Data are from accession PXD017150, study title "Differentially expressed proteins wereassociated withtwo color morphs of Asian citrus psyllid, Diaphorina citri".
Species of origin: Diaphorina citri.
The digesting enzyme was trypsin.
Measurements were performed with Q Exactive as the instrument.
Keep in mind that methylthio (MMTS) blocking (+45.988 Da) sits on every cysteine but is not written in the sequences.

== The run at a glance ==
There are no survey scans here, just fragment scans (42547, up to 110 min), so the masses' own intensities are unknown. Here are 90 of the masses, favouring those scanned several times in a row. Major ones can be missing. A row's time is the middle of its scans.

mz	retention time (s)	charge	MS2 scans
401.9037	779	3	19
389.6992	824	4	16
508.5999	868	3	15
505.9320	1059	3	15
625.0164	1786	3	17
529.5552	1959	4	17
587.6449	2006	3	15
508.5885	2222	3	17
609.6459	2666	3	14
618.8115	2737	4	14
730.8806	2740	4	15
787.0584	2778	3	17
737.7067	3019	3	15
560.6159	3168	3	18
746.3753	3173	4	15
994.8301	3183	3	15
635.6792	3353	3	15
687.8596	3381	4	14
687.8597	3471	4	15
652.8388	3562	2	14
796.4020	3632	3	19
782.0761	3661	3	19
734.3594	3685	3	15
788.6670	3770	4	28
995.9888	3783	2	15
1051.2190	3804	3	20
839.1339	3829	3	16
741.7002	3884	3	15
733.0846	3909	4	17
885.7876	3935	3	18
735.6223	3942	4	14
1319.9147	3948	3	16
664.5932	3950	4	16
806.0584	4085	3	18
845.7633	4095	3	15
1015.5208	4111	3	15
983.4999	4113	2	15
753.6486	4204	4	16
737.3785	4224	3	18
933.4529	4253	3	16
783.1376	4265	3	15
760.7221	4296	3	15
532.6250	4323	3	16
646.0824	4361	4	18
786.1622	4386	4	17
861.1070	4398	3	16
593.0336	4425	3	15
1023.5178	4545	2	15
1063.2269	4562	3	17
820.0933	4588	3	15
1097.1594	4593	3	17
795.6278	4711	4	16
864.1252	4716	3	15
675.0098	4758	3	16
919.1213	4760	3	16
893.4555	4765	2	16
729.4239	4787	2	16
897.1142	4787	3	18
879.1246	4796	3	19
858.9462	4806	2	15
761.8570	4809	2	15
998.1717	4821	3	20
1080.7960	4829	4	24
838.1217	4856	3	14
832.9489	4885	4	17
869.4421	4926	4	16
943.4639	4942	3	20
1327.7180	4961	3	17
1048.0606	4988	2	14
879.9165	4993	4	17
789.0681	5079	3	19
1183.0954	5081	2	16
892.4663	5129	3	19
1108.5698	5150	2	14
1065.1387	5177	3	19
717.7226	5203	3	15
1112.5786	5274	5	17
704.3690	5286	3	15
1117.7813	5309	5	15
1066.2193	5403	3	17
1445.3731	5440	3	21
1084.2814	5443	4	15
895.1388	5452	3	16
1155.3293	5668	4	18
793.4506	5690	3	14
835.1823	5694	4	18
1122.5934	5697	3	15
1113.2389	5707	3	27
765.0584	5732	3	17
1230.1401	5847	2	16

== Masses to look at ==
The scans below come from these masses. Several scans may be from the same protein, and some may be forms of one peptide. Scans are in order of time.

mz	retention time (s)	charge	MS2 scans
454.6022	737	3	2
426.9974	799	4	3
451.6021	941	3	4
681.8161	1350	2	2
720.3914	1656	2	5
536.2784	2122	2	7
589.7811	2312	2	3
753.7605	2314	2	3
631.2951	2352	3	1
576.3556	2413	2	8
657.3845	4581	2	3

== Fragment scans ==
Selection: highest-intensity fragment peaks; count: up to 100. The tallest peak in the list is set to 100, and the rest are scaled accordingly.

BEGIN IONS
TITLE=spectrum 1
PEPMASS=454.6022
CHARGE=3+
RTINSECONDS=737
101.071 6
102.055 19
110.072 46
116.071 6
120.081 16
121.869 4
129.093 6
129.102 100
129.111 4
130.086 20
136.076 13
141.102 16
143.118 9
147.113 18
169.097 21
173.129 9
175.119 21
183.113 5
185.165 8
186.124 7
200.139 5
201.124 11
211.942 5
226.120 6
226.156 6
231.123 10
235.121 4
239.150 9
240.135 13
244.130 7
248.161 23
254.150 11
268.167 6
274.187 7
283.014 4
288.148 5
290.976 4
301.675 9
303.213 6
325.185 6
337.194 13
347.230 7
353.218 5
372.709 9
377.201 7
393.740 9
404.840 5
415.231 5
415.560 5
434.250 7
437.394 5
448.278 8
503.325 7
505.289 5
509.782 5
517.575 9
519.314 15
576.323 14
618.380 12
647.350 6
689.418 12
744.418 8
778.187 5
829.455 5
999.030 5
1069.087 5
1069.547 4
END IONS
Candidates: {"AKHPAAPAVATVTK": "99%"}
From: a variant or close relative of Chemosensory protein 7 (CSP7, A0A7T3UZC3)
Fragment assignments: [(129.102, "y1-H2O+"), (110.072, "Imm-H"), (248.161, "y2+"), (130.086, "y1-NH3+"), (147.113, "y1+"), (519.314, "y5+"), (576.323, "b6+"), (240.135, "int PAA"), (337.194, "b3+"), (689.418, "y7+"), (618.380, "y6+"), (393.740, "y8++"), (372.709, "b8++"), (448.278, "y4+"), (744.418, "b8+"), (434.250, "b4+"), (347.230, "y3+"), (116.071, "y2-NH3++"), (268.167, "int PAV"), (200.139, "b2+"), (505.289, "b5+"), (183.113, "b2-NH3+")]

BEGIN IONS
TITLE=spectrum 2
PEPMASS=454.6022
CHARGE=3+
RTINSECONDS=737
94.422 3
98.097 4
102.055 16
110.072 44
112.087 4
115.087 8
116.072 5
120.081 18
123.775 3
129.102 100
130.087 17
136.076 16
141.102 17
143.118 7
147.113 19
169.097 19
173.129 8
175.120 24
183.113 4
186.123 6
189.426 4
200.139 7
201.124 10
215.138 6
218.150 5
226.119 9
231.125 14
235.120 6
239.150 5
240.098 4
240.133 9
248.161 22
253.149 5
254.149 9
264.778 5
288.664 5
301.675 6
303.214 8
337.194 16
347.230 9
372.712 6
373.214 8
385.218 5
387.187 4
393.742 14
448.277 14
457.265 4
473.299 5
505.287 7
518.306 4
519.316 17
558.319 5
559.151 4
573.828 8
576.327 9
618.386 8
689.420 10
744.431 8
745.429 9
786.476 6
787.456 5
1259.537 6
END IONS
Same precursor as scan 1 and at about the same time. The peaks in common include scan 1's y1+, y2+, y3+, y4+, y5+, y6+, y7+ and y8++.
Candidates: {"AKHPAAPAVATVTK": "99%"}
From: a variant or close relative of Chemosensory protein 7 (CSP7, A0A7T3UZC3)
Fragment assignments: [(129.102, "y1-H2O+"), (110.072, "Imm-H"), (248.161, "y2+"), (147.113, "y1+"), (130.087, "y1-NH3+"), (519.316, "y5+"), (337.194, "b3+"), (393.742, "y8++"), (448.277, "y4+"), (689.420, "y7+"), (240.133, "int PAA"), (576.327, "b6+"), (347.230, "y3+"), (618.386, "y6+"), (505.287, "b5+"), (200.139, "b2+"), (372.712, "b8++"), (786.476, "y8+"), (116.072, "y2-NH3++"), (558.319, "b6-H2O+"), (253.149, "b5++"), (288.664, "b6++"), (183.113, "b2-NH3+")]

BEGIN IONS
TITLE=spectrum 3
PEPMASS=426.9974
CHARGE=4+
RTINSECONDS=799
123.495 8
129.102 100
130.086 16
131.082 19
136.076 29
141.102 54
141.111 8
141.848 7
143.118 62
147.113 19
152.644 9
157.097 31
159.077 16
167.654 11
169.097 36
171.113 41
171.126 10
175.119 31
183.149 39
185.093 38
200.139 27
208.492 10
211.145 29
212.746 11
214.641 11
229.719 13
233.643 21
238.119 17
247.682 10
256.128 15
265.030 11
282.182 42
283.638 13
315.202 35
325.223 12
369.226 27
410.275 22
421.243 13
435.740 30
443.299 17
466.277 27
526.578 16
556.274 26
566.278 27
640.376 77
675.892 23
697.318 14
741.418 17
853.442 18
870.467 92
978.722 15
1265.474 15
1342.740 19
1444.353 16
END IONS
Candidates: {"VASPAPLAKPTNDKPAK": "90%"}
From: Chemosensory protein 7 (CSP7, A0A7T3UZC3)
Fragment assignments: [(129.102, "y1-H2O+"), (870.467, "y8+"), (640.376, "y12++"), (143.118, "a2+"), (282.182, "int APL"), (171.113, "b2+"), (315.202, "y3+"), (435.740, "y8++"), (200.139, "y2-H2O+"), (556.274, "int PTNDK"), (675.892, "y13++"), (410.275, "int PLAK"), (147.113, "y1+"), (853.442, "y8-NH3+"), (238.119, "int ASP-H2O"), (443.299, "y4+"), (130.086, "y1-NH3+"), (256.128, "int ASP")]

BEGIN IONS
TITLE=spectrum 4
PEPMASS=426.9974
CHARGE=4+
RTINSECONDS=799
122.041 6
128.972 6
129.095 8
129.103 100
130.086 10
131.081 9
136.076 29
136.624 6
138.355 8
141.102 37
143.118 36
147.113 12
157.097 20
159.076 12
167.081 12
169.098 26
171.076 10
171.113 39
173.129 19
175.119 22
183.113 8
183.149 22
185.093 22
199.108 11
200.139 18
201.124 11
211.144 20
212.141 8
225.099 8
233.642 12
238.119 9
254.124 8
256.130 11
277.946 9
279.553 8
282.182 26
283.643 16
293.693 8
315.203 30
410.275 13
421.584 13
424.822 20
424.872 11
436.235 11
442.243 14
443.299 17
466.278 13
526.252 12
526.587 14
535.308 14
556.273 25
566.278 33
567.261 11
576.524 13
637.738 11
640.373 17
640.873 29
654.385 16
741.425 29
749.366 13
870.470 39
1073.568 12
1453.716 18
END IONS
The same precursor as scan 3 and at about the same time. Recurring here: that scan's b2+, y1+, y3+, y4+, y8+ and y12++.
Candidates: {"VASPAPLAKPTNDKPAK": "90%"}
From: Chemosensory protein 7 (CSP7, A0A7T3UZC3)
Fragment assignments: [(129.103, "y1-H2O+"), (171.113, "b2+"), (870.470, "y8+"), (143.118, "a2+"), (315.203, "y3+"), (282.182, "int APL"), (556.273, "int PTNDK"), (200.139, "y2-H2O+"), (443.299, "y4+"), (640.373, "y12++"), (535.308, "y10++"), (410.275, "int PLAK"), (147.113, "y1+"), (201.124, "y2-NH3+"), (256.130, "int ASP"), (130.086, "y1-NH3+"), (238.119, "int ASP-H2O")]

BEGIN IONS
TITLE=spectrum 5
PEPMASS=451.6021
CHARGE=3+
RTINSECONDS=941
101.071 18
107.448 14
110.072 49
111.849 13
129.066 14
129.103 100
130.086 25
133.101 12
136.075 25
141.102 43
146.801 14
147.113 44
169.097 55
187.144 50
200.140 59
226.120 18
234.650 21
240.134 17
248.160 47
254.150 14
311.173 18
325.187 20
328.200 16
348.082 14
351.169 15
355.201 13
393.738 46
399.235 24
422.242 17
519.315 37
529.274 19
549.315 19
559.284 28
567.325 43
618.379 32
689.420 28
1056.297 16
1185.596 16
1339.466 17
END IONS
Candidates: {"AKQPAAPAVATVTK": "99%"}
From: a variant or close relative of Chemosensory protein 7 (CSP7, A0A7T3UZC3)
Fragment assignments: [(129.103, "y1-H2O+"), (200.140, "b2+"), (248.160, "y2+"), (393.738, "y8++"), (147.113, "y1+"), (567.325, "b6+"), (519.315, "y5+"), (618.379, "y6+"), (689.420, "y7+"), (130.086, "y1-NH3+"), (549.315, "b6-H2O+"), (311.173, "b3-NH3+"), (101.071, "Imm-Q"), (240.134, "b5-NH3++"), (328.200, "b3+")]

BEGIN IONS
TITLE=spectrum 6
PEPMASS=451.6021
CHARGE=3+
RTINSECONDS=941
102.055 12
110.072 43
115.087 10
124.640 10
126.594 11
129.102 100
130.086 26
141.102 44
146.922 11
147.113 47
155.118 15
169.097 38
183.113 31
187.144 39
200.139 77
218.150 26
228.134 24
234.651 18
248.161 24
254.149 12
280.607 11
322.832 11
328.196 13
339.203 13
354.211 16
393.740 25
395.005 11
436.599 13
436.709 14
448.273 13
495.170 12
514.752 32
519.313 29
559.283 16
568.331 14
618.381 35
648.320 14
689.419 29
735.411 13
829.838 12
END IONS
Same precursor as scan 5 and at about the same time. The peaks in common include that scan's b2+, b3+, y1+, y2+, y5+, y6+, y7+ and y8++.
Candidates: {"AKQPAAPAVATVTK": "99%"}
From: a variant or close relative of Chemosensory protein 7 (CSP7, A0A7T3UZC3)
Fragment assignments: [(129.102, "y1-H2O+"), (200.139, "b2+"), (147.113, "y1+"), (618.381, "y6+"), (183.113, "b2-NH3+"), (689.419, "y7+"), (519.313, "y5+"), (130.086, "y1-NH3+"), (393.740, "y8++"), (248.161, "y2+"), (354.211, "int KQP"), (568.331, "y12-H2O++"), (339.203, "int APAV"), (328.196, "b3+"), (735.411, "b8+"), (448.273, "y4+")]

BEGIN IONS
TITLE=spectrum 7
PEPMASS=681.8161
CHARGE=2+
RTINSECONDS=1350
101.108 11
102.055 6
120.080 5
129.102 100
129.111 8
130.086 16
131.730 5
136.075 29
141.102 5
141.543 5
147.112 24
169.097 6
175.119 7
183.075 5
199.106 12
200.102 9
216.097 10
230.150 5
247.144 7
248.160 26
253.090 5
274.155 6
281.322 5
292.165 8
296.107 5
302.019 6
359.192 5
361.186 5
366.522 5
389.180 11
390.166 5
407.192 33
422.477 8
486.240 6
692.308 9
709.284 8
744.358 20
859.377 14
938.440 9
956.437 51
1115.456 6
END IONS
Candidates: {"KYDPN(deam)GFYETK": "99%"}
From: Chemosensory protein 7 (CSP7, A0A7T3UZC3)
Fragment assignments: [(129.102, "y1-H2O+"), (956.437, "y8+"), (407.192, "b3+"), (136.075, "Imm-Y"), (248.160, "y2+"), (147.112, "y1+"), (744.358, "y6+"), (130.086, "y1-NH3+"), (859.377, "y7+"), (389.180, "b3-H2O+"), (101.108, "a1+"), (292.165, "b2+"), (709.284, "int PN(deam)GFYE"), (1115.456, "b9+"), (102.055, "Imm-E"), (274.155, "b2-H2O+"), (486.240, "b4-H2O+"), (390.166, "b3-NH3+"), (120.080, "Imm-F"), (359.192, "y3-H2O+"), (230.150, "y2-H2O+")]

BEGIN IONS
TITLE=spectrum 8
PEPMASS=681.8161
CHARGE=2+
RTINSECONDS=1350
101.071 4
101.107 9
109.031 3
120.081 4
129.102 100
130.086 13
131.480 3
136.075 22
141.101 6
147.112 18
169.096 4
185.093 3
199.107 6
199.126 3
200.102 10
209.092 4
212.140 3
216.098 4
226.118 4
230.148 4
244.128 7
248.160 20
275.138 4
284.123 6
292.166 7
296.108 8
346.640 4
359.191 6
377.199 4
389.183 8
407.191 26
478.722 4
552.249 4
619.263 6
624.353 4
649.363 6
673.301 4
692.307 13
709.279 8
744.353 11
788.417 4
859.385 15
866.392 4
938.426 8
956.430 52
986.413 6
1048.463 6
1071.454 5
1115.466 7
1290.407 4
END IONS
Same precursor as scan 7 and at about the same time. The peaks in common include scan 7's b2+, b3+, b9+, y1+, y2+, y6+, y7+ and y8+.
Candidates: {"KYDPN(deam)GFYETK": "99%"}
From: Chemosensory protein 7 (CSP7, A0A7T3UZC3)
Fragment assignments: [(129.102, "y1-H2O+"), (956.430, "y8+"), (407.191, "b3+"), (136.075, "Imm-Y"), (248.160, "y2+"), (147.112, "y1+"), (859.385, "y7+"), (130.086, "y1-NH3+"), (744.353, "y6+"), (101.107, "a1+"), (709.279, "int PN(deam)GFYE"), (389.183, "b3-H2O+"), (938.426, "y8-H2O+"), (1115.466, "b9+"), (292.166, "b2+"), (359.191, "y3-H2O+"), (619.263, "b5+"), (986.413, "b8+"), (1071.454, "y9+"), (673.301, "parent-NH3++"), (230.148, "y2-H2O+"), (120.081, "Imm-F"), (275.138, "b2-NH3+"), (377.199, "y3+"), (478.722, "y8++")]

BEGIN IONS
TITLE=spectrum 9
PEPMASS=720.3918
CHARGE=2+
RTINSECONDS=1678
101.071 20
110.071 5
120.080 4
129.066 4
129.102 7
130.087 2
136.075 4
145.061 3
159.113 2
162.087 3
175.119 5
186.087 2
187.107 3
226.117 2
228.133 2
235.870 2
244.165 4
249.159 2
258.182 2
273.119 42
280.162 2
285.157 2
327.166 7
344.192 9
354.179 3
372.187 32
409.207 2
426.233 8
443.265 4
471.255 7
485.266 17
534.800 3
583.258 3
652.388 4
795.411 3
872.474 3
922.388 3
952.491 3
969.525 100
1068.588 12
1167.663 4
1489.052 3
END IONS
Candidates: {"SGQVVPGYGHAVLR": "99%"}
From: Citrate synthase (LOC103505691, A0A3Q0IKK7)
Fragment assignments: [(969.525, "y9+"), (273.119, "b3+"), (372.187, "b4+"), (101.071, "Imm-Q"), (485.266, "y9++"), (1068.588, "y10+"), (344.192, "a4+"), (471.255, "b5+"), (175.119, "y1+"), (110.071, "Imm-H"), (1167.663, "y11+"), (652.388, "y6+"), (136.075, "Imm-Y"), (354.179, "b4-H2O+"), (534.800, "y10++"), (583.258, "int PGYGHA"), (145.061, "b2+"), (872.474, "y8+"), (952.491, "y9-NH3+"), (285.157, "int GQV"), (228.133, "int QV"), (186.087, "int GQ")]

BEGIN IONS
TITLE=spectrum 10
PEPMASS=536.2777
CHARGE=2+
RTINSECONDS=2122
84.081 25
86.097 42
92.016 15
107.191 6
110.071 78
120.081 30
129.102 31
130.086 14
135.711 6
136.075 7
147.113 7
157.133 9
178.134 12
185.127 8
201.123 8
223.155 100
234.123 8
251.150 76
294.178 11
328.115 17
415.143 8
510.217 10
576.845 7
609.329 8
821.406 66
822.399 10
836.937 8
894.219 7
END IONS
Candidates: {"HLPDDSLFK": "98%"}
From: Citrate synthase (LOC103505691, A0A3Q0IKK7)
Fragment assignments: [(223.155, "a2+"), (110.071, "Imm-H"), (251.150, "b2+"), (821.406, "y7+"), (86.097, "Imm-L/I"), (129.102, "y1-H2O+"), (120.081, "Imm-F"), (84.081, "Imm-K-NH3"), (328.115, "int PDD"), (130.086, "y1-NH3+"), (294.178, "y2+"), (415.143, "int PDDS"), (609.329, "y5+"), (201.123, "int SL"), (147.113, "y1+")]

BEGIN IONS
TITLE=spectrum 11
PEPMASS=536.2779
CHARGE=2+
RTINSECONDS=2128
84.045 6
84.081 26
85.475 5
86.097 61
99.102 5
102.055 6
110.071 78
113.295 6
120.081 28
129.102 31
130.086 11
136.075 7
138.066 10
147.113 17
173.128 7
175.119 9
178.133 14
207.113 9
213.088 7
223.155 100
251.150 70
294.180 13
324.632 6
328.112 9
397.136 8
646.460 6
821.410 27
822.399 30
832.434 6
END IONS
Same precursor as scan 10 and at about the same time. Recurring here: scan 10's b2+, y1+, y2+ and y7+.
Candidates: {"HLPDDSLFK": "90%"}
From: Citrate synthase (LOC103505691, A0A3Q0IKK7)
Fragment assignments: [(223.155, "a2+"), (110.071, "Imm-H"), (251.150, "b2+"), (86.097, "Imm-L/I"), (129.102, "y1-H2O+"), (120.081, "Imm-F"), (821.410, "y7+"), (84.081, "Imm-K-NH3"), (147.113, "y1+"), (294.180, "y2+"), (130.086, "y1-NH3+"), (328.112, "int PDD"), (213.088, "int PD")]

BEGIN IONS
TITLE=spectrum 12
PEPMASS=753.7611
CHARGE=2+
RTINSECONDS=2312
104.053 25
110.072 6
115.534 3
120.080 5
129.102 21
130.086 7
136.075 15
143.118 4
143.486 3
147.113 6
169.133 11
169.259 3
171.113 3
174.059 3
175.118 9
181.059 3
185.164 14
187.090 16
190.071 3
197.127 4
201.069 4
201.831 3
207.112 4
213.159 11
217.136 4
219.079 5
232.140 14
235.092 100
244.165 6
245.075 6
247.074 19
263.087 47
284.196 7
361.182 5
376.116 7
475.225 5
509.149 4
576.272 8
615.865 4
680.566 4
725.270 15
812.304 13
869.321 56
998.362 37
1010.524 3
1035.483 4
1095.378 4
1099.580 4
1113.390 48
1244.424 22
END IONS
Candidates: {"CLMDEGSCTNEGR": "99%"}
From: Chemosensory protein 7 (CSP7, A0A7T3UZC3)
Fragment assignments: [(235.092, "a2+"), (869.321, "y8+"), (1113.390, "y10+"), (263.087, "b2+"), (998.362, "y9+"), (104.053, "Imm-M"), (1244.424, "y11+"), (247.074, "int MD"), (725.270, "y6+"), (232.140, "y2+"), (812.304, "y7+"), (175.118, "y1+"), (576.272, "y5+"), (376.116, "b3-H2O+"), (245.075, "b2-H2O+"), (475.225, "y4+"), (219.079, "int MD-CO"), (361.182, "y3+"), (1095.378, "y10-H2O+"), (509.149, "b4+")]

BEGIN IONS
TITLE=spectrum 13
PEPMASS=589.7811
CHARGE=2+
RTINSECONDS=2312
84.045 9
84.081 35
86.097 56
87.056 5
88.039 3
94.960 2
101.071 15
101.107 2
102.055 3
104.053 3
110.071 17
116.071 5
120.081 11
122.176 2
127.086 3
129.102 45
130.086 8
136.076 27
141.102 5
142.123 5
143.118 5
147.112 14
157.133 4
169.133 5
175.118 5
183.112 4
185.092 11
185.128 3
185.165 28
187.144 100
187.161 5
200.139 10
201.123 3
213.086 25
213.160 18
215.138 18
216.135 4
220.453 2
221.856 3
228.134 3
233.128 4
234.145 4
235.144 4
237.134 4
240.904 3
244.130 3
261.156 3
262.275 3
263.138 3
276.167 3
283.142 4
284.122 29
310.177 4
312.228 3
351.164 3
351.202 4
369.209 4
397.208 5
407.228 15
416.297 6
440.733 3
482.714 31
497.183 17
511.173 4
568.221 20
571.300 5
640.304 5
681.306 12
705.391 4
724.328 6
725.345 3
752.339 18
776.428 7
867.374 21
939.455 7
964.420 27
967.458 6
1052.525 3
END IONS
Candidates: {"TIPDALAGGCSK": "99%"}
From: Chemosensory protein 7 (CSP7, A0A7T3UZC3)
Fragment assignments: [(187.144, "a2+"), (86.097, "Imm-L/I"), (129.102, "y1-H2O+"), (84.081, "Imm-K-NH3"), (482.714, "y10++"), (284.122, "int PDA"), (964.420, "y10+"), (213.086, "int PD"), (867.374, "y9+"), (568.221, "y6+"), (215.138, "b2+"), (752.339, "y8+"), (497.183, "y5+"), (147.112, "y1+"), (681.306, "y7+"), (185.092, "int PD-CO"), (130.086, "y1-NH3+"), (397.208, "int IPDA"), (216.135, "y2-H2O+"), (157.133, "int AL-CO"), (234.145, "y2+"), (88.039, "Imm-D"), (185.128, "int AL"), (101.107, "Imm-K")]

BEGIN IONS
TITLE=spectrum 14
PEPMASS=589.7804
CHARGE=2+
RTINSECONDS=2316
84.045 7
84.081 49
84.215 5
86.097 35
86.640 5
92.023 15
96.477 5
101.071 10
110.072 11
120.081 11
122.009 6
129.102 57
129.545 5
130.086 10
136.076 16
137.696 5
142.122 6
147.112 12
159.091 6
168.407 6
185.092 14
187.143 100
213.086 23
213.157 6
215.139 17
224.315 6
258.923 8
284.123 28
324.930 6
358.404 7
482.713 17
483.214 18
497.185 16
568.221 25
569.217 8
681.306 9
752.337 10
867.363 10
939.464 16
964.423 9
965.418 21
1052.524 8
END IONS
The same precursor as scan 13 and at about the same time. The peaks in common include that scan's y1+, y5+, y6+, y7+, y8+, y9+, y10+ and y10++.
Candidates: {"TIPDALAGGCSK": "99%"}
From: Chemosensory protein 7 (CSP7, A0A7T3UZC3)
Fragment assignments: [(187.143, "a2+"), (129.102, "y1-H2O+"), (84.081, "Imm-K-NH3"), (86.097, "Imm-L/I"), (284.123, "int PDA"), (568.221, "y6+"), (213.086, "int PD"), (483.214, "y10++ iso1"), (215.139, "b2+"), (482.713, "y10++"), (497.185, "y5+"), (185.092, "int PD-CO"), (147.112, "y1+"), (130.086, "y1-NH3+"), (752.337, "y8+"), (867.363, "y9+"), (964.423, "y10+"), (681.306, "y7+")]

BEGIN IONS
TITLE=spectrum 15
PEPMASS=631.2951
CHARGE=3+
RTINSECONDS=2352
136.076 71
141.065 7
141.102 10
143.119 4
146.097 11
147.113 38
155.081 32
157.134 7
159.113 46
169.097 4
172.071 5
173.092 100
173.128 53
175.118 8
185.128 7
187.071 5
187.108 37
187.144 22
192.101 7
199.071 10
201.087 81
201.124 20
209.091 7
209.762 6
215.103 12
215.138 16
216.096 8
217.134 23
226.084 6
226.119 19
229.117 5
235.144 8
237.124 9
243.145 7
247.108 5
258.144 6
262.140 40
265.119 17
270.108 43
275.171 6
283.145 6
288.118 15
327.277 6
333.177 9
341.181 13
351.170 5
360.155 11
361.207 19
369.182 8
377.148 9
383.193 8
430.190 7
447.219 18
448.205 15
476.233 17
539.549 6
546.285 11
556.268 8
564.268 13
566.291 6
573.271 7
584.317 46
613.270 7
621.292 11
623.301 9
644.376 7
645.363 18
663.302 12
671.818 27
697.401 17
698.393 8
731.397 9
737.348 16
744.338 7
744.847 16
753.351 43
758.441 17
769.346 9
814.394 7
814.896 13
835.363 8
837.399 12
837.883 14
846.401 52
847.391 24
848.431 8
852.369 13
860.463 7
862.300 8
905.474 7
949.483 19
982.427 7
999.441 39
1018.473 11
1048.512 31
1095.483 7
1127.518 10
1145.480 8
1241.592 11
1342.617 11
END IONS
Candidates: {"AESVYTNKFDNFDVDK": "99%"}
From: Chemosensory protein 7 (CSP7, A0A7T3UZC3)
Fragment assignments: [(173.092, "a2+"), (201.087, "b2+"), (136.076, "Imm-Y"), (846.401, "y14++"), (159.113, "int SV-CO"), (270.108, "b3-H2O+"), (753.351, "y12++"), (262.140, "y2+"), (999.441, "y8+"), (147.113, "y1+"), (187.108, "int SV"), (671.818, "y11++"), (361.207, "y3+"), (447.219, "b8++"), (476.233, "y4+"), (265.119, "int YT"), (737.348, "y6+"), (744.847, "y12-NH3++"), (288.118, "b3+"), (837.883, "y14-NH3++"), (852.369, "y7+"), (564.268, "y9++"), (215.103, "int DV"), (837.399, "y14-H2O++"), (663.302, "y11-NH3++"), (621.292, "y10++"), (1241.592, "y10+"), (1342.617, "y11+"), (1127.518, "y9+"), (623.301, "y5+"), (237.124, "int YT-CO"), (377.148, "int FDN"), (216.096, "int TN"), (369.182, "y6++"), (835.363, "y7-NH3+"), (982.427, "y8-NH3+"), (744.338, "y12-H2O++"), (243.145, "int NK"), (247.108, "int YT-H2O"), (169.097, "int SV-H2O")]

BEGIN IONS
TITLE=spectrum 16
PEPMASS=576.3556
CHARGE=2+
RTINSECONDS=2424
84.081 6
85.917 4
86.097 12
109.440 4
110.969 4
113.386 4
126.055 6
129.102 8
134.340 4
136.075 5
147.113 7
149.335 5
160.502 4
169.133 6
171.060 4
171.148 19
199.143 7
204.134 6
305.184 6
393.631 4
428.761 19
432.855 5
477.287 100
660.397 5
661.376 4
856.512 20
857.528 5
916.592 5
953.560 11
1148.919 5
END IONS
Candidates: {"VVPPVLIETGK": "99%"}
From: Citrate synthase (LOC103505691, A0A3Q0IKK7)
Fragment assignments: [(477.287, "y9++"), (856.512, "y8+"), (428.761, "y8++"), (171.148, "a2+"), (86.097, "Imm-L/I"), (953.560, "y9+"), (129.102, "y1-H2O+"), (147.113, "y1+"), (199.143, "b2+"), (204.134, "y2+"), (84.081, "Imm-K-NH3"), (305.184, "y3+"), (660.397, "y6+")]

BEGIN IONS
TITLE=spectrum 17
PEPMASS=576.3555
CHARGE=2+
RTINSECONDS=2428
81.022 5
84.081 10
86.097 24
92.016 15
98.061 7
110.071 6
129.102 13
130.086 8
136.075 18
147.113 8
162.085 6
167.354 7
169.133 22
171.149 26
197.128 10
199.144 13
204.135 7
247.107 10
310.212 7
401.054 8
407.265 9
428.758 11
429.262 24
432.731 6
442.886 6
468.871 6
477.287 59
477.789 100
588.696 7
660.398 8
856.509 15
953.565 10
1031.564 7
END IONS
Same precursor as scan 16 and at about the same time. Recurring here: that scan's b2+, y1+, y2+, y6+, y8+, y8++, y9+ and y9++.
Candidates: {"VVPPVLIETGK": "99%"}
From: Citrate synthase (LOC103505691, A0A3Q0IKK7)
Fragment assignments: [(477.287, "y9++"), (171.149, "a2+"), (86.097, "Imm-L/I"), (856.509, "y8+"), (129.102, "y1-H2O+"), (199.144, "b2+"), (428.758, "y8++"), (953.565, "y9+"), (84.081, "Imm-K-NH3"), (407.265, "int PPVL"), (660.398, "y6+"), (147.113, "y1+"), (130.086, "y1-NH3+"), (310.212, "int PVL"), (204.135, "y2+")]

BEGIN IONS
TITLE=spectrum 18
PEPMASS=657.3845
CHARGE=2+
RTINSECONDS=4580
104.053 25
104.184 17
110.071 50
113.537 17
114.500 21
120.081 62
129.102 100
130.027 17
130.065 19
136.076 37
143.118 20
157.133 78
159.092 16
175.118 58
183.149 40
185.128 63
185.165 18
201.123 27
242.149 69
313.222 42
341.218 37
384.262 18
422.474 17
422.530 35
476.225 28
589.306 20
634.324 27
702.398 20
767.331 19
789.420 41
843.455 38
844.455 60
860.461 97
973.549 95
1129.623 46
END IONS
Candidates: {"ALGVLASLIWDR": "99%"}
From: Citrate synthase (LOC103505691, A0A3Q0IKK7)
Fragment assignments: [(860.461, "y7+"), (973.549, "y8+"), (157.133, "a2+"), (242.149, "b3+"), (185.128, "b2+"), (175.118, "y1+"), (1129.623, "y10+"), (313.222, "a4+"), (789.420, "y6+"), (341.218, "b4+"), (476.225, "y3+"), (201.123, "int SL"), (589.306, "y4+"), (702.398, "y5+"), (159.092, "Imm-W")]

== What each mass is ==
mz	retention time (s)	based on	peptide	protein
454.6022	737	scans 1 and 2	AKHPAAPAVATVTK	a variant or close relative of CSP7
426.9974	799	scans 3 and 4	VASPAPLAKPTNDKPAK	CSP7
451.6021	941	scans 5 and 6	AKQPAAPAVATVTK	a variant or close relative of CSP7
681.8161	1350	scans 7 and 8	KYDPN(deam)GFYETK	CSP7
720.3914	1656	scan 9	SGQVVPGYGHAVLR	Citrate synthase (A0A3Q0IKK7)
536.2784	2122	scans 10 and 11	HLPDDSLFK	Citrate synthase (A0A3Q0IKK7)
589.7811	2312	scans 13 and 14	TIPDALAGGCSK	CSP7
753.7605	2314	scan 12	CLMDEGSCTNEGR	CSP7
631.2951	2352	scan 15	AESVYTNKFDNFDVDK	CSP7
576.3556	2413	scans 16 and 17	VVPPVLIETGK	Citrate synthase (A0A3Q0IKK7)
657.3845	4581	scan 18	ALGVLASLIWDR	Citrate synthase (A0A3Q0IKK7)

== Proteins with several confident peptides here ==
- Scans 1, 2, 3, 4, 5, 6, 7, 8, 12, 13, 14 and 15: 7 peptides of Chemosensory protein 7 (CSP7, A0A7T3UZC3) or of its close relatives.
- Scans 9, 10, 11, 16, 17 and 18: 4 peptides of Citrate synthase (LOC103505691, A0A3Q0IKK7). These scans cover residues 337-350, 366-374, 382-392 and 428-439 of its 462 residues.